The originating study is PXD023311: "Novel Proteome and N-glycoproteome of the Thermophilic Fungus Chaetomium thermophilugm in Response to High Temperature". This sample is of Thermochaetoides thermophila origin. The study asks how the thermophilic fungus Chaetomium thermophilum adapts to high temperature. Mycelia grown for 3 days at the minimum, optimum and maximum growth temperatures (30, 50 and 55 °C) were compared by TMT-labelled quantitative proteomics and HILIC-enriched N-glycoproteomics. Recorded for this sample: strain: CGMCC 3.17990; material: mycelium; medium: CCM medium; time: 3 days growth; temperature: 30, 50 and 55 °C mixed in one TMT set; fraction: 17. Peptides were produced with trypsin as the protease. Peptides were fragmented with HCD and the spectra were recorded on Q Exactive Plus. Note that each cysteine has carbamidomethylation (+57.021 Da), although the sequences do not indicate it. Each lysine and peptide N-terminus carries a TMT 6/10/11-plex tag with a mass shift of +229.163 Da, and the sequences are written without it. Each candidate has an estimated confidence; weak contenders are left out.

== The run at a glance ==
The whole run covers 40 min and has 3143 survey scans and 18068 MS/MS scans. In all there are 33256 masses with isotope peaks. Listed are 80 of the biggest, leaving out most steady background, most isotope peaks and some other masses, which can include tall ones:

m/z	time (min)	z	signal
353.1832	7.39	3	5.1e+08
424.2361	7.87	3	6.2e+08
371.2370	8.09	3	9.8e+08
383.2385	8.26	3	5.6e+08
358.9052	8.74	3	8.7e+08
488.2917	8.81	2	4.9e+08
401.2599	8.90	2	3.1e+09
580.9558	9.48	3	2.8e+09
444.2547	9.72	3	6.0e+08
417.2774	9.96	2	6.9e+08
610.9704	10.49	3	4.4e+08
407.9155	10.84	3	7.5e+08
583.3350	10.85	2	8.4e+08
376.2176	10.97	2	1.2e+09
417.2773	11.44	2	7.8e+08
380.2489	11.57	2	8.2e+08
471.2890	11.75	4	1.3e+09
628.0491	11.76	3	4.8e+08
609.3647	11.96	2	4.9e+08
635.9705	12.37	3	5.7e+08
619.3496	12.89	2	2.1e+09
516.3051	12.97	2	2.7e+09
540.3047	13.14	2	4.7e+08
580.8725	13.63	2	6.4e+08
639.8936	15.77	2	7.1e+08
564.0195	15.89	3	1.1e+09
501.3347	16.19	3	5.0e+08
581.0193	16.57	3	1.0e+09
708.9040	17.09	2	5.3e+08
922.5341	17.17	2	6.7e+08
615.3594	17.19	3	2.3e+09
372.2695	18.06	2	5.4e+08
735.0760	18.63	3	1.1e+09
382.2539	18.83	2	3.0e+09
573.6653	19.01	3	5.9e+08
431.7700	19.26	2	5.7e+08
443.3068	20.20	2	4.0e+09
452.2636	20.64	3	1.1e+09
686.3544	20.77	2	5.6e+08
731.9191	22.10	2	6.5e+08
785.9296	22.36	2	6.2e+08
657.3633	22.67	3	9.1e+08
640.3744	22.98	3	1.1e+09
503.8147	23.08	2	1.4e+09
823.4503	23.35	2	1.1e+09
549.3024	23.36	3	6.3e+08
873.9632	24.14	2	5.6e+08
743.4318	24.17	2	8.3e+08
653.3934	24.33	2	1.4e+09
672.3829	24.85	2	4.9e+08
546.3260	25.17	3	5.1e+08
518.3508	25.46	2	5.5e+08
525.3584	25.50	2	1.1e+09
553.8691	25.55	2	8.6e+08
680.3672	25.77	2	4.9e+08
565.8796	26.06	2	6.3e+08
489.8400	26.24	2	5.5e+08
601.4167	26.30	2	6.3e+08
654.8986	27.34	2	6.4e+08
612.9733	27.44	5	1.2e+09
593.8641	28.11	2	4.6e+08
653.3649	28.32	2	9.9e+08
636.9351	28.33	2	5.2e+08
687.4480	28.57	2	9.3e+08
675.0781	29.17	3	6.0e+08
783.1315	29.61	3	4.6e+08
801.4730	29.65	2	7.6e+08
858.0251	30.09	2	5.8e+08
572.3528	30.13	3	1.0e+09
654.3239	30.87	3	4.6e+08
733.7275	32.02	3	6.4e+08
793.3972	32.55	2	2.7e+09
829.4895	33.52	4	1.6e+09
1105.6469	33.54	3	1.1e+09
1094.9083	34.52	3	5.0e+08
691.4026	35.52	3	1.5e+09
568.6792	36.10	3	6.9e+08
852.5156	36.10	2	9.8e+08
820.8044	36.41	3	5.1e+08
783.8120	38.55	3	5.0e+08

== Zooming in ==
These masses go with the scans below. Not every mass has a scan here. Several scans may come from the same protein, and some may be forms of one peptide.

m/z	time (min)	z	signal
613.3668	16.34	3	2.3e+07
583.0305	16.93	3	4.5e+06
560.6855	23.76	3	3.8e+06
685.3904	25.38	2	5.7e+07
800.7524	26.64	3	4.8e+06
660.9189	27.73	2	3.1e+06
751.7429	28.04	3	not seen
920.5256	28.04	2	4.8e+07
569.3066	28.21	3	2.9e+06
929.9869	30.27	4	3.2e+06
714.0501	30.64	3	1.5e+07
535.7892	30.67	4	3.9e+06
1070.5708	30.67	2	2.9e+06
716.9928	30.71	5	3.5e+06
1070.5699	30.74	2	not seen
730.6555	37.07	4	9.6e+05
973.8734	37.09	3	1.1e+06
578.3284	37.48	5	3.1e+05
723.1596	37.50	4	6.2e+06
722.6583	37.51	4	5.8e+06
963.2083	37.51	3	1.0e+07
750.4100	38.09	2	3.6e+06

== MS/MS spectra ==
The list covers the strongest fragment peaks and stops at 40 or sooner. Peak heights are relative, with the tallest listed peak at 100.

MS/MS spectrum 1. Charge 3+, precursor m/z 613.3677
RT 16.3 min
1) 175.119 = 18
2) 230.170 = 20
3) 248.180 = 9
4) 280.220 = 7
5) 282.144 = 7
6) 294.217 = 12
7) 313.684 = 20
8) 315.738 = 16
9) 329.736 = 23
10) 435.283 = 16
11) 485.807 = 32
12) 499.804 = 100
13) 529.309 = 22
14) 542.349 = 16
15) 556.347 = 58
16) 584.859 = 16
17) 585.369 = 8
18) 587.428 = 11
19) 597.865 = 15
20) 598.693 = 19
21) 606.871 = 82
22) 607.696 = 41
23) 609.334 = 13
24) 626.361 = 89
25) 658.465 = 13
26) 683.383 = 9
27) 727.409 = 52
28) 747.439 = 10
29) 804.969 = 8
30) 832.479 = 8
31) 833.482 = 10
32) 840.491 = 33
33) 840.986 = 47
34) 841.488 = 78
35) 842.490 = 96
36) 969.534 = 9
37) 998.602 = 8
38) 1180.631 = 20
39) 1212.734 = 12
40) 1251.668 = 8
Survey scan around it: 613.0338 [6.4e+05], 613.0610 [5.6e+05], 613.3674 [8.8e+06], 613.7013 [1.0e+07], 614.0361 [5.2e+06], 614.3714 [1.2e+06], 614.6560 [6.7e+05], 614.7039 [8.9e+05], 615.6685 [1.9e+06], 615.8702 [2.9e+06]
Peptide: KAPNEITPPSLGR [high]
From: Large ribosomal subunit protein uL13m (CTHT_0071380, G0SFM5, Chaetomium thermophilum)
Peak identities: 499.804 b5 2+; 626.361 y6; 606.871 b7 2+; 556.347 b6 2+; 727.409 y7; 607.696 p-NH3 3+; 840.491 y8; 329.736 b2 2+; 529.309 y5; 313.684 y6 2+; 1180.631 y11; 230.170 intact tag; 175.119 y1; 435.283 b4 2+; 597.865 b7-H2O 2+; 609.334 y6-NH3; 658.465 b2; 1212.734 b7; 294.217 b1 2+; 587.428 b1; 747.439 b10 2+; 969.534 y9; 1251.668 y12; 998.602 b5; 282.144 internal PPS

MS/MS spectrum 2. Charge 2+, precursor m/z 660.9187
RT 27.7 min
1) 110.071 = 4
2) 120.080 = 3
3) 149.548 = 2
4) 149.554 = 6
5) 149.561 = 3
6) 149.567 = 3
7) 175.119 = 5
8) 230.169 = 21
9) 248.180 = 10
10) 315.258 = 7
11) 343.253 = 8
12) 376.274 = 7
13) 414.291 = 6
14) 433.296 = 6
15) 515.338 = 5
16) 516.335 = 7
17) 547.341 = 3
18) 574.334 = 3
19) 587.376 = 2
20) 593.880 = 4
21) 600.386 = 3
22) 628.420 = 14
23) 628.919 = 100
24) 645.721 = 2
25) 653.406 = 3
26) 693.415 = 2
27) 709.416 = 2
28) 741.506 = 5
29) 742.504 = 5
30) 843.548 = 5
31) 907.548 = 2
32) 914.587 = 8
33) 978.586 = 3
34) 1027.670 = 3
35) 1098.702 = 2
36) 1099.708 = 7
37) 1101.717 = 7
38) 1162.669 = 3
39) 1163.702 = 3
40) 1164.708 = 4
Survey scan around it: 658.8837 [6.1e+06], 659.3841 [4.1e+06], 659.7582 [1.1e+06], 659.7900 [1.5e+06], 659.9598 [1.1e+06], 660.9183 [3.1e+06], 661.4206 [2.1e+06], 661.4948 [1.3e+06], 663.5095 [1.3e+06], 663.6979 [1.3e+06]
Peptide: IATLLM(+15.99)GK [high]
From: Large ribosomal subunit protein uL13m (CTHT_0071380, G0SFM5, Chaetomium thermophilum)
Peak identities: 628.919 p-CH4SO 2+; 230.169 intact tag; 628.420 b4; 914.587 y7-CH4SO; 343.253 b1; 376.274 y1; 315.258 a1; 516.335 y3-CH4SO; 414.291 b2; 433.296 y2; 843.548 y6-CH4SO; 515.338 b3; 742.504 y5-CH4SO; 741.506 b5; 978.586 y7; 907.548 y6; 693.415 y4

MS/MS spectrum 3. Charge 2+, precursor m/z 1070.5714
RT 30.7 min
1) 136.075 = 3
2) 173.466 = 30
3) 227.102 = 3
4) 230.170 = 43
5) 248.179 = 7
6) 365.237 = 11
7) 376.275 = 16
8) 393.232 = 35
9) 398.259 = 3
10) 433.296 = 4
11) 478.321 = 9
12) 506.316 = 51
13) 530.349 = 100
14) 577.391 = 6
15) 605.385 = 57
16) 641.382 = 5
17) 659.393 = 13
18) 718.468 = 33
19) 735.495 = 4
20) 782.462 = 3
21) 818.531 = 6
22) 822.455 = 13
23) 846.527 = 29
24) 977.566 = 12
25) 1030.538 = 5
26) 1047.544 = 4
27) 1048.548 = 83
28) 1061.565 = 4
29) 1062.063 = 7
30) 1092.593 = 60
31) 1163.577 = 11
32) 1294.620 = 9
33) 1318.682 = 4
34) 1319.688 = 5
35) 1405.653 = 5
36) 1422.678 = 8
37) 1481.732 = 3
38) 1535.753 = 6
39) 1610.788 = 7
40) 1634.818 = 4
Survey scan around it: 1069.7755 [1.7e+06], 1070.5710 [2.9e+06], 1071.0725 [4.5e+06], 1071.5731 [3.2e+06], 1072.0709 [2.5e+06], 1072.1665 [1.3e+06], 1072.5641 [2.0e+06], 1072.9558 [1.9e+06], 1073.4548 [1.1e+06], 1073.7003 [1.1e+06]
Peptide: YLVLQMDPEYEPGK [high]
From: Putative bifunctional purine biosynthesis protein (CTHT_0057880, G0SCN7, Chaetomium thermophilum)
Peak identities: 530.349 y3; 1048.548 y7; 1092.593 b7; 605.385 b3; 506.316 b2; 230.170 intact tag; 393.232 b1; 718.468 b4; 846.527 b5; 376.275 y1; 822.455 y5; 659.393 y4; 977.566 b6; 1163.577 y8; 365.237 a1; 478.321 a2; 1294.620 y9; 1422.678 y10; 1610.788 b11; 1062.063 p-NH3 2+; 818.531 a5; 577.391 a3; 1535.753 y11; 1405.653 y10-NH3; 641.382 y4-H2O; 1319.688 b9 isotope; 1030.538 y7-H2O; 1061.565 p-H2O 2+; 1318.682 b9; 433.296 y2; 1634.818 y12; 227.102 internal PE; 136.075 imm(Y)

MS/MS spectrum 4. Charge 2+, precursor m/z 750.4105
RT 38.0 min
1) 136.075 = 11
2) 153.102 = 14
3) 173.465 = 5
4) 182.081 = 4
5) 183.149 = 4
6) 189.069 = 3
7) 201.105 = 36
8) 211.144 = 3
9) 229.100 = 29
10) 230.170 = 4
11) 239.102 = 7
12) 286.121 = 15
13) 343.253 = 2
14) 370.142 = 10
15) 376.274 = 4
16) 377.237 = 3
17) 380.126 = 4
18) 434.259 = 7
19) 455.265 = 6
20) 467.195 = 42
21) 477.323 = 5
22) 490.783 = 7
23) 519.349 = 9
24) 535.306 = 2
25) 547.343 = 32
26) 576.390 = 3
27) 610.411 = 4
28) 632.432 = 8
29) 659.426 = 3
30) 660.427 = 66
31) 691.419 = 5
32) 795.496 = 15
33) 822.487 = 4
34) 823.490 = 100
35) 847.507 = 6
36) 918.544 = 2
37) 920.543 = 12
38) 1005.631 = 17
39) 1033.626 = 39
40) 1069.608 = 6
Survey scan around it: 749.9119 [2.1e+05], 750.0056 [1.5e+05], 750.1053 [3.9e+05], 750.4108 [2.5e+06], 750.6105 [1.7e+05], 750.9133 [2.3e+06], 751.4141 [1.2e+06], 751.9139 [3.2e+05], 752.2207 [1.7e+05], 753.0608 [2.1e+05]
Peptide: FGLLYPLPMGY [high]
From: Putative mitochondrial outer membrane beta-barrel protein (CTHT_0046540, G0S9N6, Chaetomium thermophilum)
Peak identities: 823.490 b5; 660.427 b4; 467.195 y4; 1033.626 b7; 201.105 internal PM-CO; 547.343 b3; 229.100 internal PM; 1005.631 a7; 795.496 a5; 286.121 internal PMG; 920.543 b6; 136.075 imm(Y); 370.142 y3; 519.349 a3; 632.432 a4; 239.102 y2; 434.259 b2; 230.170 intact tag; 183.149 internal PL-CO; 182.081 y1; 377.237 b1; 211.144 internal PL; 189.069 internal MG

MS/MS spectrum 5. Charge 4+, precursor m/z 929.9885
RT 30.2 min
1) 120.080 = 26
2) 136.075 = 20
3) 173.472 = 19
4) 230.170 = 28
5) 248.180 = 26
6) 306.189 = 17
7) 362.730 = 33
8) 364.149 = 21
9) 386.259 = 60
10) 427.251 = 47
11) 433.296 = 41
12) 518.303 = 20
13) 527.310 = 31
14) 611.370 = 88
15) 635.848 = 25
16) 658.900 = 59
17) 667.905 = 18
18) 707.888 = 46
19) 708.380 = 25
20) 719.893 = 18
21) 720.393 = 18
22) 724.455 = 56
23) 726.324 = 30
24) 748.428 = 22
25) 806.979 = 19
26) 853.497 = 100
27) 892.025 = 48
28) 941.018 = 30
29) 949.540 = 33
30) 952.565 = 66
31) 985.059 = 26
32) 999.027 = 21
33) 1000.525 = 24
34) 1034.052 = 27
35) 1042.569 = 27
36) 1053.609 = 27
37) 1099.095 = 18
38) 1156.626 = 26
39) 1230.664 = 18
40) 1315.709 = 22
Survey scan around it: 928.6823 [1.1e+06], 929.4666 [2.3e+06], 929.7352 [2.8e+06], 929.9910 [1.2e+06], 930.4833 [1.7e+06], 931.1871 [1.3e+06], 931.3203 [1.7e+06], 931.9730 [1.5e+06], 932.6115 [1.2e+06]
Peptide: no peptide assigned

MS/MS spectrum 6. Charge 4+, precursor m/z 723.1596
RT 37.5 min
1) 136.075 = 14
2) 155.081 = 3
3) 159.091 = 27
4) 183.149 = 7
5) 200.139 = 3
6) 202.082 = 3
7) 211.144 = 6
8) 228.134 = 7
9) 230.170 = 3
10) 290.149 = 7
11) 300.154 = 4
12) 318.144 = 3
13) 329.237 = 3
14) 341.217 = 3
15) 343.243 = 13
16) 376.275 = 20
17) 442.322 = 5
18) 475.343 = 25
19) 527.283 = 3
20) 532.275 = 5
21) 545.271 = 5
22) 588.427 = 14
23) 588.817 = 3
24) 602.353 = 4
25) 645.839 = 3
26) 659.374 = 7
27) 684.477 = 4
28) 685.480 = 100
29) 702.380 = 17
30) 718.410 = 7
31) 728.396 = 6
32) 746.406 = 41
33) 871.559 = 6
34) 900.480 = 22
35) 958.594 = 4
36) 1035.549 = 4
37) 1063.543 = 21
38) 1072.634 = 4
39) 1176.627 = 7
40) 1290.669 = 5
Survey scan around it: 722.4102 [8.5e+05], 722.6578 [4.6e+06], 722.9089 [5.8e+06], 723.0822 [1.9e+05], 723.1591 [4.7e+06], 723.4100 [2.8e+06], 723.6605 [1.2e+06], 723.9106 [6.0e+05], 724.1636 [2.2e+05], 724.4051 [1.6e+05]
Peptide: VLCGSPGYINLLDALNSWPLVK via the M+2 peak [high]
From: Putative bifunctional purine biosynthesis protein (CTHT_0057880, G0SCN7, Chaetomium thermophilum)
Peak identities: 685.480 y4; 746.406 b5; 159.091 imm(W); 475.343 y2; 900.480 b7; 1063.543 b8; 376.275 y1; 136.075 imm(Y); 588.427 y3; 343.243 y4 2+; 659.374 b4; 228.134 internal IN; 1176.627 b9; 718.410 a5; 183.149 internal PL-CO; 728.396 b5-H2O; 871.559 y5; 211.144 internal PL; 545.271 internal PGYIN; 442.322 b2; 1290.669 b10; 602.353 b3; 300.154 internal LDA; 1072.634 y7; 958.594 y6; 1035.549 a8; 318.144 internal PGY; 230.170 intact tag; 329.237 b1; 341.217 internal INL; 202.082 internal NS; 200.139 internal IN-CO; 155.081 internal PG

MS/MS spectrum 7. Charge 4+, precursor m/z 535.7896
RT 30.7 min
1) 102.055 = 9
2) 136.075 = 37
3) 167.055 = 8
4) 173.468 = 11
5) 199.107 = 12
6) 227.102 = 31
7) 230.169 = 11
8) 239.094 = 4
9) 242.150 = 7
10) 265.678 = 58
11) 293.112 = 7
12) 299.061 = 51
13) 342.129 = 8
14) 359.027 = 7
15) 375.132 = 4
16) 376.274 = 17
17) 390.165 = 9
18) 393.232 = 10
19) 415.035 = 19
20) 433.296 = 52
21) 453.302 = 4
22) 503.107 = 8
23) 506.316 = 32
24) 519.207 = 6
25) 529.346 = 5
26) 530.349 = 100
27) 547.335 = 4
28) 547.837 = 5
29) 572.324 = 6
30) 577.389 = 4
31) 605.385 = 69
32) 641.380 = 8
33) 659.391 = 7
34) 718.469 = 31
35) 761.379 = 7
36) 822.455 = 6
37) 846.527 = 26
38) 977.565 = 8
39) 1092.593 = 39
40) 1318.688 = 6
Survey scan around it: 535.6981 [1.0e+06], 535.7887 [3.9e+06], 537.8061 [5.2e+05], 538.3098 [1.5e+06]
The same neutral mass as scan 3, in a different charge state and at about the same time. Shared peaks include scan 3's b6, b7, b9, y1, y2, y3, y4 and y5.
Peptide: YLVLQMDPEYEPGK [high]
From: Putative bifunctional purine biosynthesis protein (CTHT_0057880, G0SCN7, Chaetomium thermophilum)
Peak identities: 530.349 y3; 605.385 b3; 265.678 y3 2+; 433.296 y2; 1092.593 b7; 136.075 imm(Y); 506.316 b2; 718.469 b4; 227.102 internal PE; 846.527 b5; 376.274 y1; 199.107 internal PE-CO; 230.169 intact tag; 393.232 b1; 390.165 internal PEY; 102.055 imm(E); 342.129 internal DPE; 641.380 y4-H2O; 977.565 b6; 293.112 internal EY; 659.391 y4; 242.150 internal LQ; 519.207 internal PEYE; 1318.688 b9; 822.455 y5; 577.389 a3; 375.132 internal QMD

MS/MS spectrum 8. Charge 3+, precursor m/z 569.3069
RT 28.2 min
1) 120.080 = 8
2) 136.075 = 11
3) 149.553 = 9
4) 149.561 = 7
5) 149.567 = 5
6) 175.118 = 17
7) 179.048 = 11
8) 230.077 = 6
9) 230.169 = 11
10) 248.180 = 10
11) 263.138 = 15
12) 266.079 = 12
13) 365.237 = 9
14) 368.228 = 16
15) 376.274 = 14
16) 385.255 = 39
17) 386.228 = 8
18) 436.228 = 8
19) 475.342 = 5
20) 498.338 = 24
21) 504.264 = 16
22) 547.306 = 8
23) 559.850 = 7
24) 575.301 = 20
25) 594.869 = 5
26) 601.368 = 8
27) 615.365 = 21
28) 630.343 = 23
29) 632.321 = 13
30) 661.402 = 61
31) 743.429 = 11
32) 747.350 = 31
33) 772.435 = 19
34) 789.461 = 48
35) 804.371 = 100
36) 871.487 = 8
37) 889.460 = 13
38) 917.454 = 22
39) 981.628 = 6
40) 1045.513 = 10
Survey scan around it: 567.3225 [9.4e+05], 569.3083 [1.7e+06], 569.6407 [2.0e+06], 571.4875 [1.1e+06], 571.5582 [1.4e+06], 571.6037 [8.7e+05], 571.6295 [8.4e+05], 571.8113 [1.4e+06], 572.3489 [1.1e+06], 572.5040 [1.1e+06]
Peptide: Q(-17.03)YAGDGLQYLPLR [medium]
From: Putative bifunctional purine biosynthesis protein (CTHT_0057880, G0SCN7, Chaetomium thermophilum), if the peptide is right
Peak identities: 804.371 b6; 661.402 y5; 789.461 y6; 385.255 y3; 747.350 b5; 498.338 y4; 917.454 b7; 575.301 b3; 772.435 y6-NH3; 175.118 y1; 504.264 b2; 368.228 y3-NH3; 889.460 a7; 632.321 b4; 230.169 intact tag; 136.075 imm(Y); 1045.513 b8; 547.306 a3; 230.077 internal GDG

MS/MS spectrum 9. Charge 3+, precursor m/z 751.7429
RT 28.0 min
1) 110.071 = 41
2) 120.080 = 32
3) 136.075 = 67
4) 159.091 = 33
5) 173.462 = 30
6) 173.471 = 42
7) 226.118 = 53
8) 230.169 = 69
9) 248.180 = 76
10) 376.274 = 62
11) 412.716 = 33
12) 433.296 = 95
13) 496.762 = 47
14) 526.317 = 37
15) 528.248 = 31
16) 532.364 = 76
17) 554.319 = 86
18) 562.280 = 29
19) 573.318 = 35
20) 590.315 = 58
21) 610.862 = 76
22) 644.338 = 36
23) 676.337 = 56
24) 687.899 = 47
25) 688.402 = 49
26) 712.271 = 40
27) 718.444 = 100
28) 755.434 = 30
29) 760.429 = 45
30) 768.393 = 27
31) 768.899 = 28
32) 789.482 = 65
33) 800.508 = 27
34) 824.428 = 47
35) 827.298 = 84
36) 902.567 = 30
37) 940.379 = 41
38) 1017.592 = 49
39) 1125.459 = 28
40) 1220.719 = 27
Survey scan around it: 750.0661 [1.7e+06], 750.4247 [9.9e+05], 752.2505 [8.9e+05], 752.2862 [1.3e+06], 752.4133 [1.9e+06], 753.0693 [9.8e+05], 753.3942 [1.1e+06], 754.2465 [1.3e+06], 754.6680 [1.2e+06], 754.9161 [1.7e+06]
Peptide: M(+15.99)AAAPHPAMIDLAWVGK [high]
From: Uncharacterized protein (CTHT_0042090, G0SAF5, Chaetomium thermophilum)
Peak identities: 718.444 y4; 433.296 y2; 532.364 y3; 230.169 intact tag; 789.482 y5; 376.274 y1; 590.315 b4; 676.337 b11 2+; 1017.592 y7; 496.762 b8 2+; 824.428 b6; 760.429 b6-CH4SO; 110.071 imm(H); 526.317 b4-CH4SO; 159.091 imm(W); 412.716 b6 2+; 528.248 internal PAMID; 902.567 y6; 562.280 b9 2+; 768.899 b13 2+ isotope; 768.393 b13 2+

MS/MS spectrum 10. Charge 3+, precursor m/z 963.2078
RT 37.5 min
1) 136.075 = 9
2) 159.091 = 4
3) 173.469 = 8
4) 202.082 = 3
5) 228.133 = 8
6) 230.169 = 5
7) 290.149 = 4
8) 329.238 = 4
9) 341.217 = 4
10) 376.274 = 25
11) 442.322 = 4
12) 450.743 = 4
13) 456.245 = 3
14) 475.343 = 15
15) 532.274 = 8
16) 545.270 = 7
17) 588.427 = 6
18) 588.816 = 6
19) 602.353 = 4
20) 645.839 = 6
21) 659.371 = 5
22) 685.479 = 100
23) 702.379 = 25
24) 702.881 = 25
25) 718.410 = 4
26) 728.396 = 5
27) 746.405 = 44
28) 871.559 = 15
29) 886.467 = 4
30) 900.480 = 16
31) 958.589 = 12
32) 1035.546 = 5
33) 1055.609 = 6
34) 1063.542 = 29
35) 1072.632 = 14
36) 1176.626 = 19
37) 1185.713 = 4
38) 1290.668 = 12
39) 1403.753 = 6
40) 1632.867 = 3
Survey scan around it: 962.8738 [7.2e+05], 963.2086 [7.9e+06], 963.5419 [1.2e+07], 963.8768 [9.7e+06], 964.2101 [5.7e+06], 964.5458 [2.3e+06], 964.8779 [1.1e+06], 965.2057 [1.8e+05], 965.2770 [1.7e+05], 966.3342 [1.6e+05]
Peptide: VLCGSPGYINLLDALNSWPLVK [high]
From: Putative bifunctional purine biosynthesis protein (CTHT_0057880, G0SCN7, Chaetomium thermophilum)
Peak identities: 685.479 y4; 746.405 b5; 1063.542 b8; 376.274 y1; 1176.626 b9; 900.480 b7; 871.559 y5; 475.343 y2; 1072.632 y7; 958.589 y6; 1290.668 b10; 136.075 imm(Y); 228.133 internal IN; 545.270 internal PGYIN; 588.427 y3; 1403.753 b11; 1055.609 y7-NH3; 230.169 intact tag; 659.371 b4; 1035.546 a8; 728.396 b5-H2O; 159.091 imm(W); 329.238 b1; 442.322 b2; 718.410 a5; 602.353 b3; 1185.713 y8; 341.217 internal INL; 456.245 internal NLLD; 202.082 internal NS

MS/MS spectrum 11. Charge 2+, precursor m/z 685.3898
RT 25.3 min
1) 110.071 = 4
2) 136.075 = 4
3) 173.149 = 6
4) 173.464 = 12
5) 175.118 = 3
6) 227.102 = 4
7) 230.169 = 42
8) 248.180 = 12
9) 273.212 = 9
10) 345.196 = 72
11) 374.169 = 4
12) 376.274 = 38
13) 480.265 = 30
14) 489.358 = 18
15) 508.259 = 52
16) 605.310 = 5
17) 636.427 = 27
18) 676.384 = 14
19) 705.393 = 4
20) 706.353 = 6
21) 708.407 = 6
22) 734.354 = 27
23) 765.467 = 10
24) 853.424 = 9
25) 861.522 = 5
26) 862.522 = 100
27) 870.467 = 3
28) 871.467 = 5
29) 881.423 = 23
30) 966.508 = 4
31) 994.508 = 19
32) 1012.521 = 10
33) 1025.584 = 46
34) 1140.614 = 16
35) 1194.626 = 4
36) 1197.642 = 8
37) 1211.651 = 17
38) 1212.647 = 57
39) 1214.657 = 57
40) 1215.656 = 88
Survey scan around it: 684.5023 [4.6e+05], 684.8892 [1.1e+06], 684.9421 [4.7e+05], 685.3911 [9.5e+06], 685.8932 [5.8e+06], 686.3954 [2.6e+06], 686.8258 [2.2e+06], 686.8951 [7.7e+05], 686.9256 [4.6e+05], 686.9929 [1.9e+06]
Peptide: DYPEFLK [high]
From: Putative bifunctional purine biosynthesis protein (CTHT_0057880, G0SCN7, Chaetomium thermophilum)
Peak identities: 862.522 y5; 345.196 b1; 508.259 b2; 1025.584 y6; 230.169 intact tag; 376.274 y1; 480.265 a2; 734.354 b4; 636.427 y3; 881.423 b5; 994.508 b6; 489.358 y2; 676.384 p-H2O 2+; 765.467 y4; 853.424 a5; 605.310 b3; 966.508 a6; 374.169 internal PEF; 136.075 imm(Y); 227.102 internal PE

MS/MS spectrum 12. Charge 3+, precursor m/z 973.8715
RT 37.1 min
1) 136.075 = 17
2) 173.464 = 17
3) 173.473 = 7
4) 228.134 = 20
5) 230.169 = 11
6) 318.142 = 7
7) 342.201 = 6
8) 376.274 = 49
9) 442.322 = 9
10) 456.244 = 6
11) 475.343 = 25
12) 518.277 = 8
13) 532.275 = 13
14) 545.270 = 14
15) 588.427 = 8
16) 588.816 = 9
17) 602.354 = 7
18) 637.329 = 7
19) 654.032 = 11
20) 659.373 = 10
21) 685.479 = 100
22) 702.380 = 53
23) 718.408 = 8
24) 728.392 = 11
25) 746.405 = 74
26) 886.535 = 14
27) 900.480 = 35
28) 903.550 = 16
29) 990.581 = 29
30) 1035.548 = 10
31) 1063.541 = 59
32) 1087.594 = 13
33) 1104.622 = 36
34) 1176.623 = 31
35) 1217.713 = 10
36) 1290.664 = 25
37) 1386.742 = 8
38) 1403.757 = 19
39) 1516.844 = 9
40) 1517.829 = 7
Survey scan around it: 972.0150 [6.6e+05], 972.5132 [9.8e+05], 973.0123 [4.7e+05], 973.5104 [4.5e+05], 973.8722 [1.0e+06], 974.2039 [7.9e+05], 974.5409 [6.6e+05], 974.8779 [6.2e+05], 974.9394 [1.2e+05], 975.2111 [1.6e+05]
Against scan 10, this peptide measures about 31.99 Da heavier. The peaks in common include scan 10's b8, b9, b10, b11, y1, y2, y3 and y4. Moved by the same mass: that scan's y5 to 903.550, y6 to 990.581, y7 to 1104.622, y8 to 1217.713.
Peptide: VLCGSPGYINLLDALNSW(+31.99)PLVK [fairly high]
From: Putative bifunctional purine biosynthesis protein (CTHT_0057880, G0SCN7, Chaetomium thermophilum)
Peak identities: 685.479 y4; 746.405 b5; 1063.541 b8; 376.274 y1; 1104.622 y7; 900.480 b7; 1176.623 b9; 990.581 y6; 1290.664 b10; 475.343 y2; 228.134 internal IN; 1403.757 b11; 136.075 imm(Y); 903.550 y5; 545.270 internal PGYIN; 1087.594 y17 2+; 728.392 b5-H2O; 230.169 intact tag; 1035.548 a8; 1217.713 y8; 659.373 b4; 442.322 b2; 1516.844 b12; 588.427 y3; 718.408 a5; 318.142 internal PGY; 602.354 b3; 456.244 internal NLLD; 342.201 internal LLD

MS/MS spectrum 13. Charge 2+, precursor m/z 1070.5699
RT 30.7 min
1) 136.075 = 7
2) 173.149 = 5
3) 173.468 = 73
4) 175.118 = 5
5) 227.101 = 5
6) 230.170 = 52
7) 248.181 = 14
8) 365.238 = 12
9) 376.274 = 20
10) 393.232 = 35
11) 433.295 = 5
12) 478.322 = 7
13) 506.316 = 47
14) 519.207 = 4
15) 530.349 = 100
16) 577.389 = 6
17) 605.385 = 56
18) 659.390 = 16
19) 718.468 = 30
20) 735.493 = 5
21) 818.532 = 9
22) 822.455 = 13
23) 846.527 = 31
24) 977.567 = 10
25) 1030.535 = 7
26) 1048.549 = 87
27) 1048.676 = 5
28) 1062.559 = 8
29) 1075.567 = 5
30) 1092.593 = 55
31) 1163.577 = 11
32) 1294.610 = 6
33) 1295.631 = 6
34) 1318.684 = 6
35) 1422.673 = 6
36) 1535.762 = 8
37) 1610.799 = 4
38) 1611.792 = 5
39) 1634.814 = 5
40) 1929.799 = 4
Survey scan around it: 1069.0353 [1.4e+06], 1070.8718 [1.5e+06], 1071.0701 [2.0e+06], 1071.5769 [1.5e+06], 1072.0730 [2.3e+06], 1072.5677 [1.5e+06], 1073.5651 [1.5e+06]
Same precursor as scan 3 and at about the same time. The peaks in common include that scan's y4, y5, y7, y8, y9, y10, y11 and y12.
Peptide: YLVLQMDPEYEPGK [high]
From: Putative bifunctional purine biosynthesis protein (CTHT_0057880, G0SCN7, Chaetomium thermophilum)
Peak identities: 530.349 y3; 1048.549 y7; 605.385 b3; 1092.593 b7; 230.170 intact tag; 506.316 b2; 393.232 b1; 846.527 b5; 718.468 b4; 376.274 y1; 659.390 y4; 822.455 y5; 365.238 a1; 1163.577 y8; 977.567 b6; 818.532 a5; 1535.762 y11; 478.322 a2; 1030.535 y7-H2O; 136.075 imm(Y); 577.389 a3; 1318.684 b9; 1422.673 y10; 1294.610 y9; 1611.792 b11 isotope; 1634.814 y12; 1075.567 b7-NH3; 227.101 internal PE; 433.295 y2; 1610.799 b11; 519.207 internal PEYE

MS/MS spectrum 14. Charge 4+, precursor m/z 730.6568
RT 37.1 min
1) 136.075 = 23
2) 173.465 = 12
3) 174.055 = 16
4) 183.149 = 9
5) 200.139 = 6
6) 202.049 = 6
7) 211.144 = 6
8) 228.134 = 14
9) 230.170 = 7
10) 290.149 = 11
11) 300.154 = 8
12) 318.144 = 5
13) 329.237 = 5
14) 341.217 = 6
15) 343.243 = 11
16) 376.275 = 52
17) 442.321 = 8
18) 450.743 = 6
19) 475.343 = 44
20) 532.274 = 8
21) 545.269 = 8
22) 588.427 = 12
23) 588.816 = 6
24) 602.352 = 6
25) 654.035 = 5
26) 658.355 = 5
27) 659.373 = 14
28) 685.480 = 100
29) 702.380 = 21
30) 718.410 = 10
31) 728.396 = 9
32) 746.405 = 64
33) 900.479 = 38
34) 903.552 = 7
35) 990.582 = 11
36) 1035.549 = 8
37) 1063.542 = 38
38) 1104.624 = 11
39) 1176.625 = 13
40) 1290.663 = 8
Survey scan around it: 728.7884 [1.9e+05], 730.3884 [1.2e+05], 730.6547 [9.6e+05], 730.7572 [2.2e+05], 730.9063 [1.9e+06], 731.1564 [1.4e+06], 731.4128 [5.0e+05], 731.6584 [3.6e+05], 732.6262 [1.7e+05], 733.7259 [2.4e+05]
The same neutral mass as scan 12, at another charge and at about the same time. Shared peaks include scan 12's b10, y1, y2, y3, y4, y5, y6 and y7.
Peptide: VLCGSPGYINLLDALNSW(+31.99)PLVK [fairly high]
From: Putative bifunctional purine biosynthesis protein (CTHT_0057880, G0SCN7, Chaetomium thermophilum)
Peak identities: 685.480 y4; 746.405 b5; 376.275 y1; 475.343 y2; 900.479 b7; 1063.542 b8; 136.075 imm(Y); 228.134 internal IN; 659.373 b4; 1176.625 b9; 588.427 y3; 343.243 y4 2+; 1104.624 y7; 990.582 y6; 718.410 a5; 728.396 b5-H2O; 183.149 internal PL-CO; 300.154 internal LDA; 1290.663 b10; 1035.549 a8; 442.321 b2; 545.269 internal PGYIN; 903.552 y5; 230.170 intact tag; 211.144 internal PL; 602.352 b3; 200.139 internal IN-CO; 341.217 internal INL; 318.144 internal PGY; 658.355 internal PGYINL; 329.237 b1

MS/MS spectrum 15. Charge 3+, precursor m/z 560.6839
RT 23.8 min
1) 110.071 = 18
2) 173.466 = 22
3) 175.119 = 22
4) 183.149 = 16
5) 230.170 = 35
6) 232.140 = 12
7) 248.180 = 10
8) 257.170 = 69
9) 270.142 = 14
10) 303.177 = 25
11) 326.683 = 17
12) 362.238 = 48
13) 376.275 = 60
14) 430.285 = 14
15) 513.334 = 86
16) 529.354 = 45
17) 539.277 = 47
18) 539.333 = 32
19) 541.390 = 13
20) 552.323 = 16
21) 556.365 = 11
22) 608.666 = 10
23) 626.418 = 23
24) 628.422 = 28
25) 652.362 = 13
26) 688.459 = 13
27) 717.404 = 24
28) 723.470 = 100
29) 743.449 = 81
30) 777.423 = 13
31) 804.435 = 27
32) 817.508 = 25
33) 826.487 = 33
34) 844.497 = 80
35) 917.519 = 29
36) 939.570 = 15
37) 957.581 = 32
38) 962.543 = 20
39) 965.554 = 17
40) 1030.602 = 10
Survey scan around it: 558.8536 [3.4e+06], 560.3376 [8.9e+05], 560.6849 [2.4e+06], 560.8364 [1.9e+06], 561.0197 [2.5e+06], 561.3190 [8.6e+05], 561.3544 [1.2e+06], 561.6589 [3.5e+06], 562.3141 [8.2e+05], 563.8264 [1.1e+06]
Peptide: SLVVDTLPIHK [high]
From: General alpha-glucoside permease (CTHT_0059690, G0SEU0, Chaetomium thermophilum)
Peak identities: 723.470 y4; 513.334 y2; 743.449 b5; 844.497 b6; 257.170 y2 2+; 376.275 y1; 362.238 y4 2+; 529.354 b3; 230.170 intact tag; 826.487 b6-H2O; 957.581 b7; 628.422 b4; 626.418 y3; 110.071 imm(H); 939.570 b7-H2O; 430.285 b2
Probable second peptide in the scan: GDHIIISPAFNIR/3 at m/z 561.32, with 175.119 y1; 539.277 b3; 652.362 b4; 717.404 y6; 804.435 y7; 917.519 y8; 965.554 b7; 1030.602 y9

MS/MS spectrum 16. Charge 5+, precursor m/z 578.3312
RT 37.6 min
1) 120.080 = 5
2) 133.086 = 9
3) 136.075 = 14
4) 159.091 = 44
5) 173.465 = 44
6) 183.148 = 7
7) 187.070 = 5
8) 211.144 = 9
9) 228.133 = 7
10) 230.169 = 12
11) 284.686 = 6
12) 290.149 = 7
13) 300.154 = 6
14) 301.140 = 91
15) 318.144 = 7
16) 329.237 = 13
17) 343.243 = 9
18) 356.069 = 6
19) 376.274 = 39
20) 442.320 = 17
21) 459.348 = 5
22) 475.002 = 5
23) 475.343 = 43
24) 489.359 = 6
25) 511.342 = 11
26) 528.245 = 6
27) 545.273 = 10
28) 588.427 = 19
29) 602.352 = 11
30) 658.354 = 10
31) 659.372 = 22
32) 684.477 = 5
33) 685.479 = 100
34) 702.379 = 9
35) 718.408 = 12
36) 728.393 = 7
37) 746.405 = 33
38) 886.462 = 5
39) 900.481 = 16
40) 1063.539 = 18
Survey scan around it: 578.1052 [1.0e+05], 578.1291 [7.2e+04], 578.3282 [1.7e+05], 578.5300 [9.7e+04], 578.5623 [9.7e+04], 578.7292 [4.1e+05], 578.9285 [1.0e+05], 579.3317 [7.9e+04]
Same neutral mass as scan 10, at another charge and at about the same time. Shared peaks include that scan's b4, b5, b7, b8, y1, y2, y3 and y4.
Peptide: VLCGSPGYINLLDALNSWPLVK [fairly high]
From: Putative bifunctional purine biosynthesis protein (CTHT_0057880, G0SCN7, Chaetomium thermophilum)
Peak identities: 685.479 y4; 159.091 imm(W); 475.343 y2; 376.274 y1; 746.405 b5; 659.372 b4; 588.427 y3; 1063.539 b8; 442.320 b2; 900.481 b7; 136.075 imm(Y); 329.237 b1; 230.169 intact tag; 718.408 a5; 602.352 b3; 658.354 internal PGYINL; 545.273 internal PGYIN; 343.243 y4 2+; 211.144 internal PL; 183.148 internal PL-CO; 728.393 b5-H2O; 318.144 internal PGY; 228.133 internal IN; 300.154 internal LDA; 187.070 internal DA

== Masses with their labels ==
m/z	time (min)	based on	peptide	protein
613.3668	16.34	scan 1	KAPNEITPPSLGR	Large ribosomal subunit protein uL13m (G0SFM5)
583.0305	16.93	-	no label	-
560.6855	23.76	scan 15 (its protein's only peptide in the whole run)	SLVVDTLPIHK	General alpha-glucoside permease (G0SEU0) (rests on one peptide)
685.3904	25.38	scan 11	DYPEFLK	Putative bifunctional purine biosynthesis protein (G0SCN7)
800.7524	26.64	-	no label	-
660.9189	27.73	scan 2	IATLLM(+15.99)GK	Large ribosomal subunit protein uL13m (G0SFM5)
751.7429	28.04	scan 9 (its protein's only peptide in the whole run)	M(+15.99)AAAPHPAMIDLAWVGK	Uncharacterized protein (G0SAF5) (rests on one peptide)
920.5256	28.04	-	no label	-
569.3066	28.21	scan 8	Q(-17.03)YAGDGLQYLPLR (uncertain)	Putative bifunctional purine biosynthesis protein (G0SCN7), if the peptide is right
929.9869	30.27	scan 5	no label	-
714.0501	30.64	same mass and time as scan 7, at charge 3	YLVLQMDPEYEPGK	Putative bifunctional purine biosynthesis protein (G0SCN7)
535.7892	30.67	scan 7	YLVLQMDPEYEPGK	Putative bifunctional purine biosynthesis protein (G0SCN7)
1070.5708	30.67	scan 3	YLVLQMDPEYEPGK	Putative bifunctional purine biosynthesis protein (G0SCN7)
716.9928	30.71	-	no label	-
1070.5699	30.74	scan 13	YLVLQMDPEYEPGK	Putative bifunctional purine biosynthesis protein (G0SCN7)
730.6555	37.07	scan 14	VLCGSPGYINLLDALNSW(+31.99)PLVK	Putative bifunctional purine biosynthesis protein (G0SCN7)
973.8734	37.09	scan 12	VLCGSPGYINLLDALNSW(+31.99)PLVK	Putative bifunctional purine biosynthesis protein (G0SCN7)
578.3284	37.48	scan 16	VLCGSPGYINLLDALNSWPLVK	Putative bifunctional purine biosynthesis protein (G0SCN7)
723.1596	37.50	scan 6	VLCGSPGYINLLDALNSWPLVK via the M+2 peak	Putative bifunctional purine biosynthesis protein (G0SCN7)
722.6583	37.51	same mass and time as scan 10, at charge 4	VLCGSPGYINLLDALNSWPLVK	Putative bifunctional purine biosynthesis protein (G0SCN7)
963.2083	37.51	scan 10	VLCGSPGYINLLDALNSWPLVK	Putative bifunctional purine biosynthesis protein (G0SCN7)
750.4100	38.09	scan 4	FGLLYPLPMGY	Putative mitochondrial outer membrane beta-barrel protein (G0S9N6)

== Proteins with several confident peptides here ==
- Scans 1 and 2: 2 peptides of Large ribosomal subunit protein uL13m (CTHT_0071380, G0SFM5, Chaetomium thermophilum). These scans cover residues 32-44 and 49-56 of its 188 residues.
- Scans 3, 6, 7, 10, 11, 12, 13, 14 and 16: 3 peptides of Putative bifunctional purine biosynthesis protein (CTHT_0057880, G0SCN7, Chaetomium thermophilum). These scans cover residues 150-156, 228-249 and 361-374 of its 593 residues. Scan 8 may belong here too.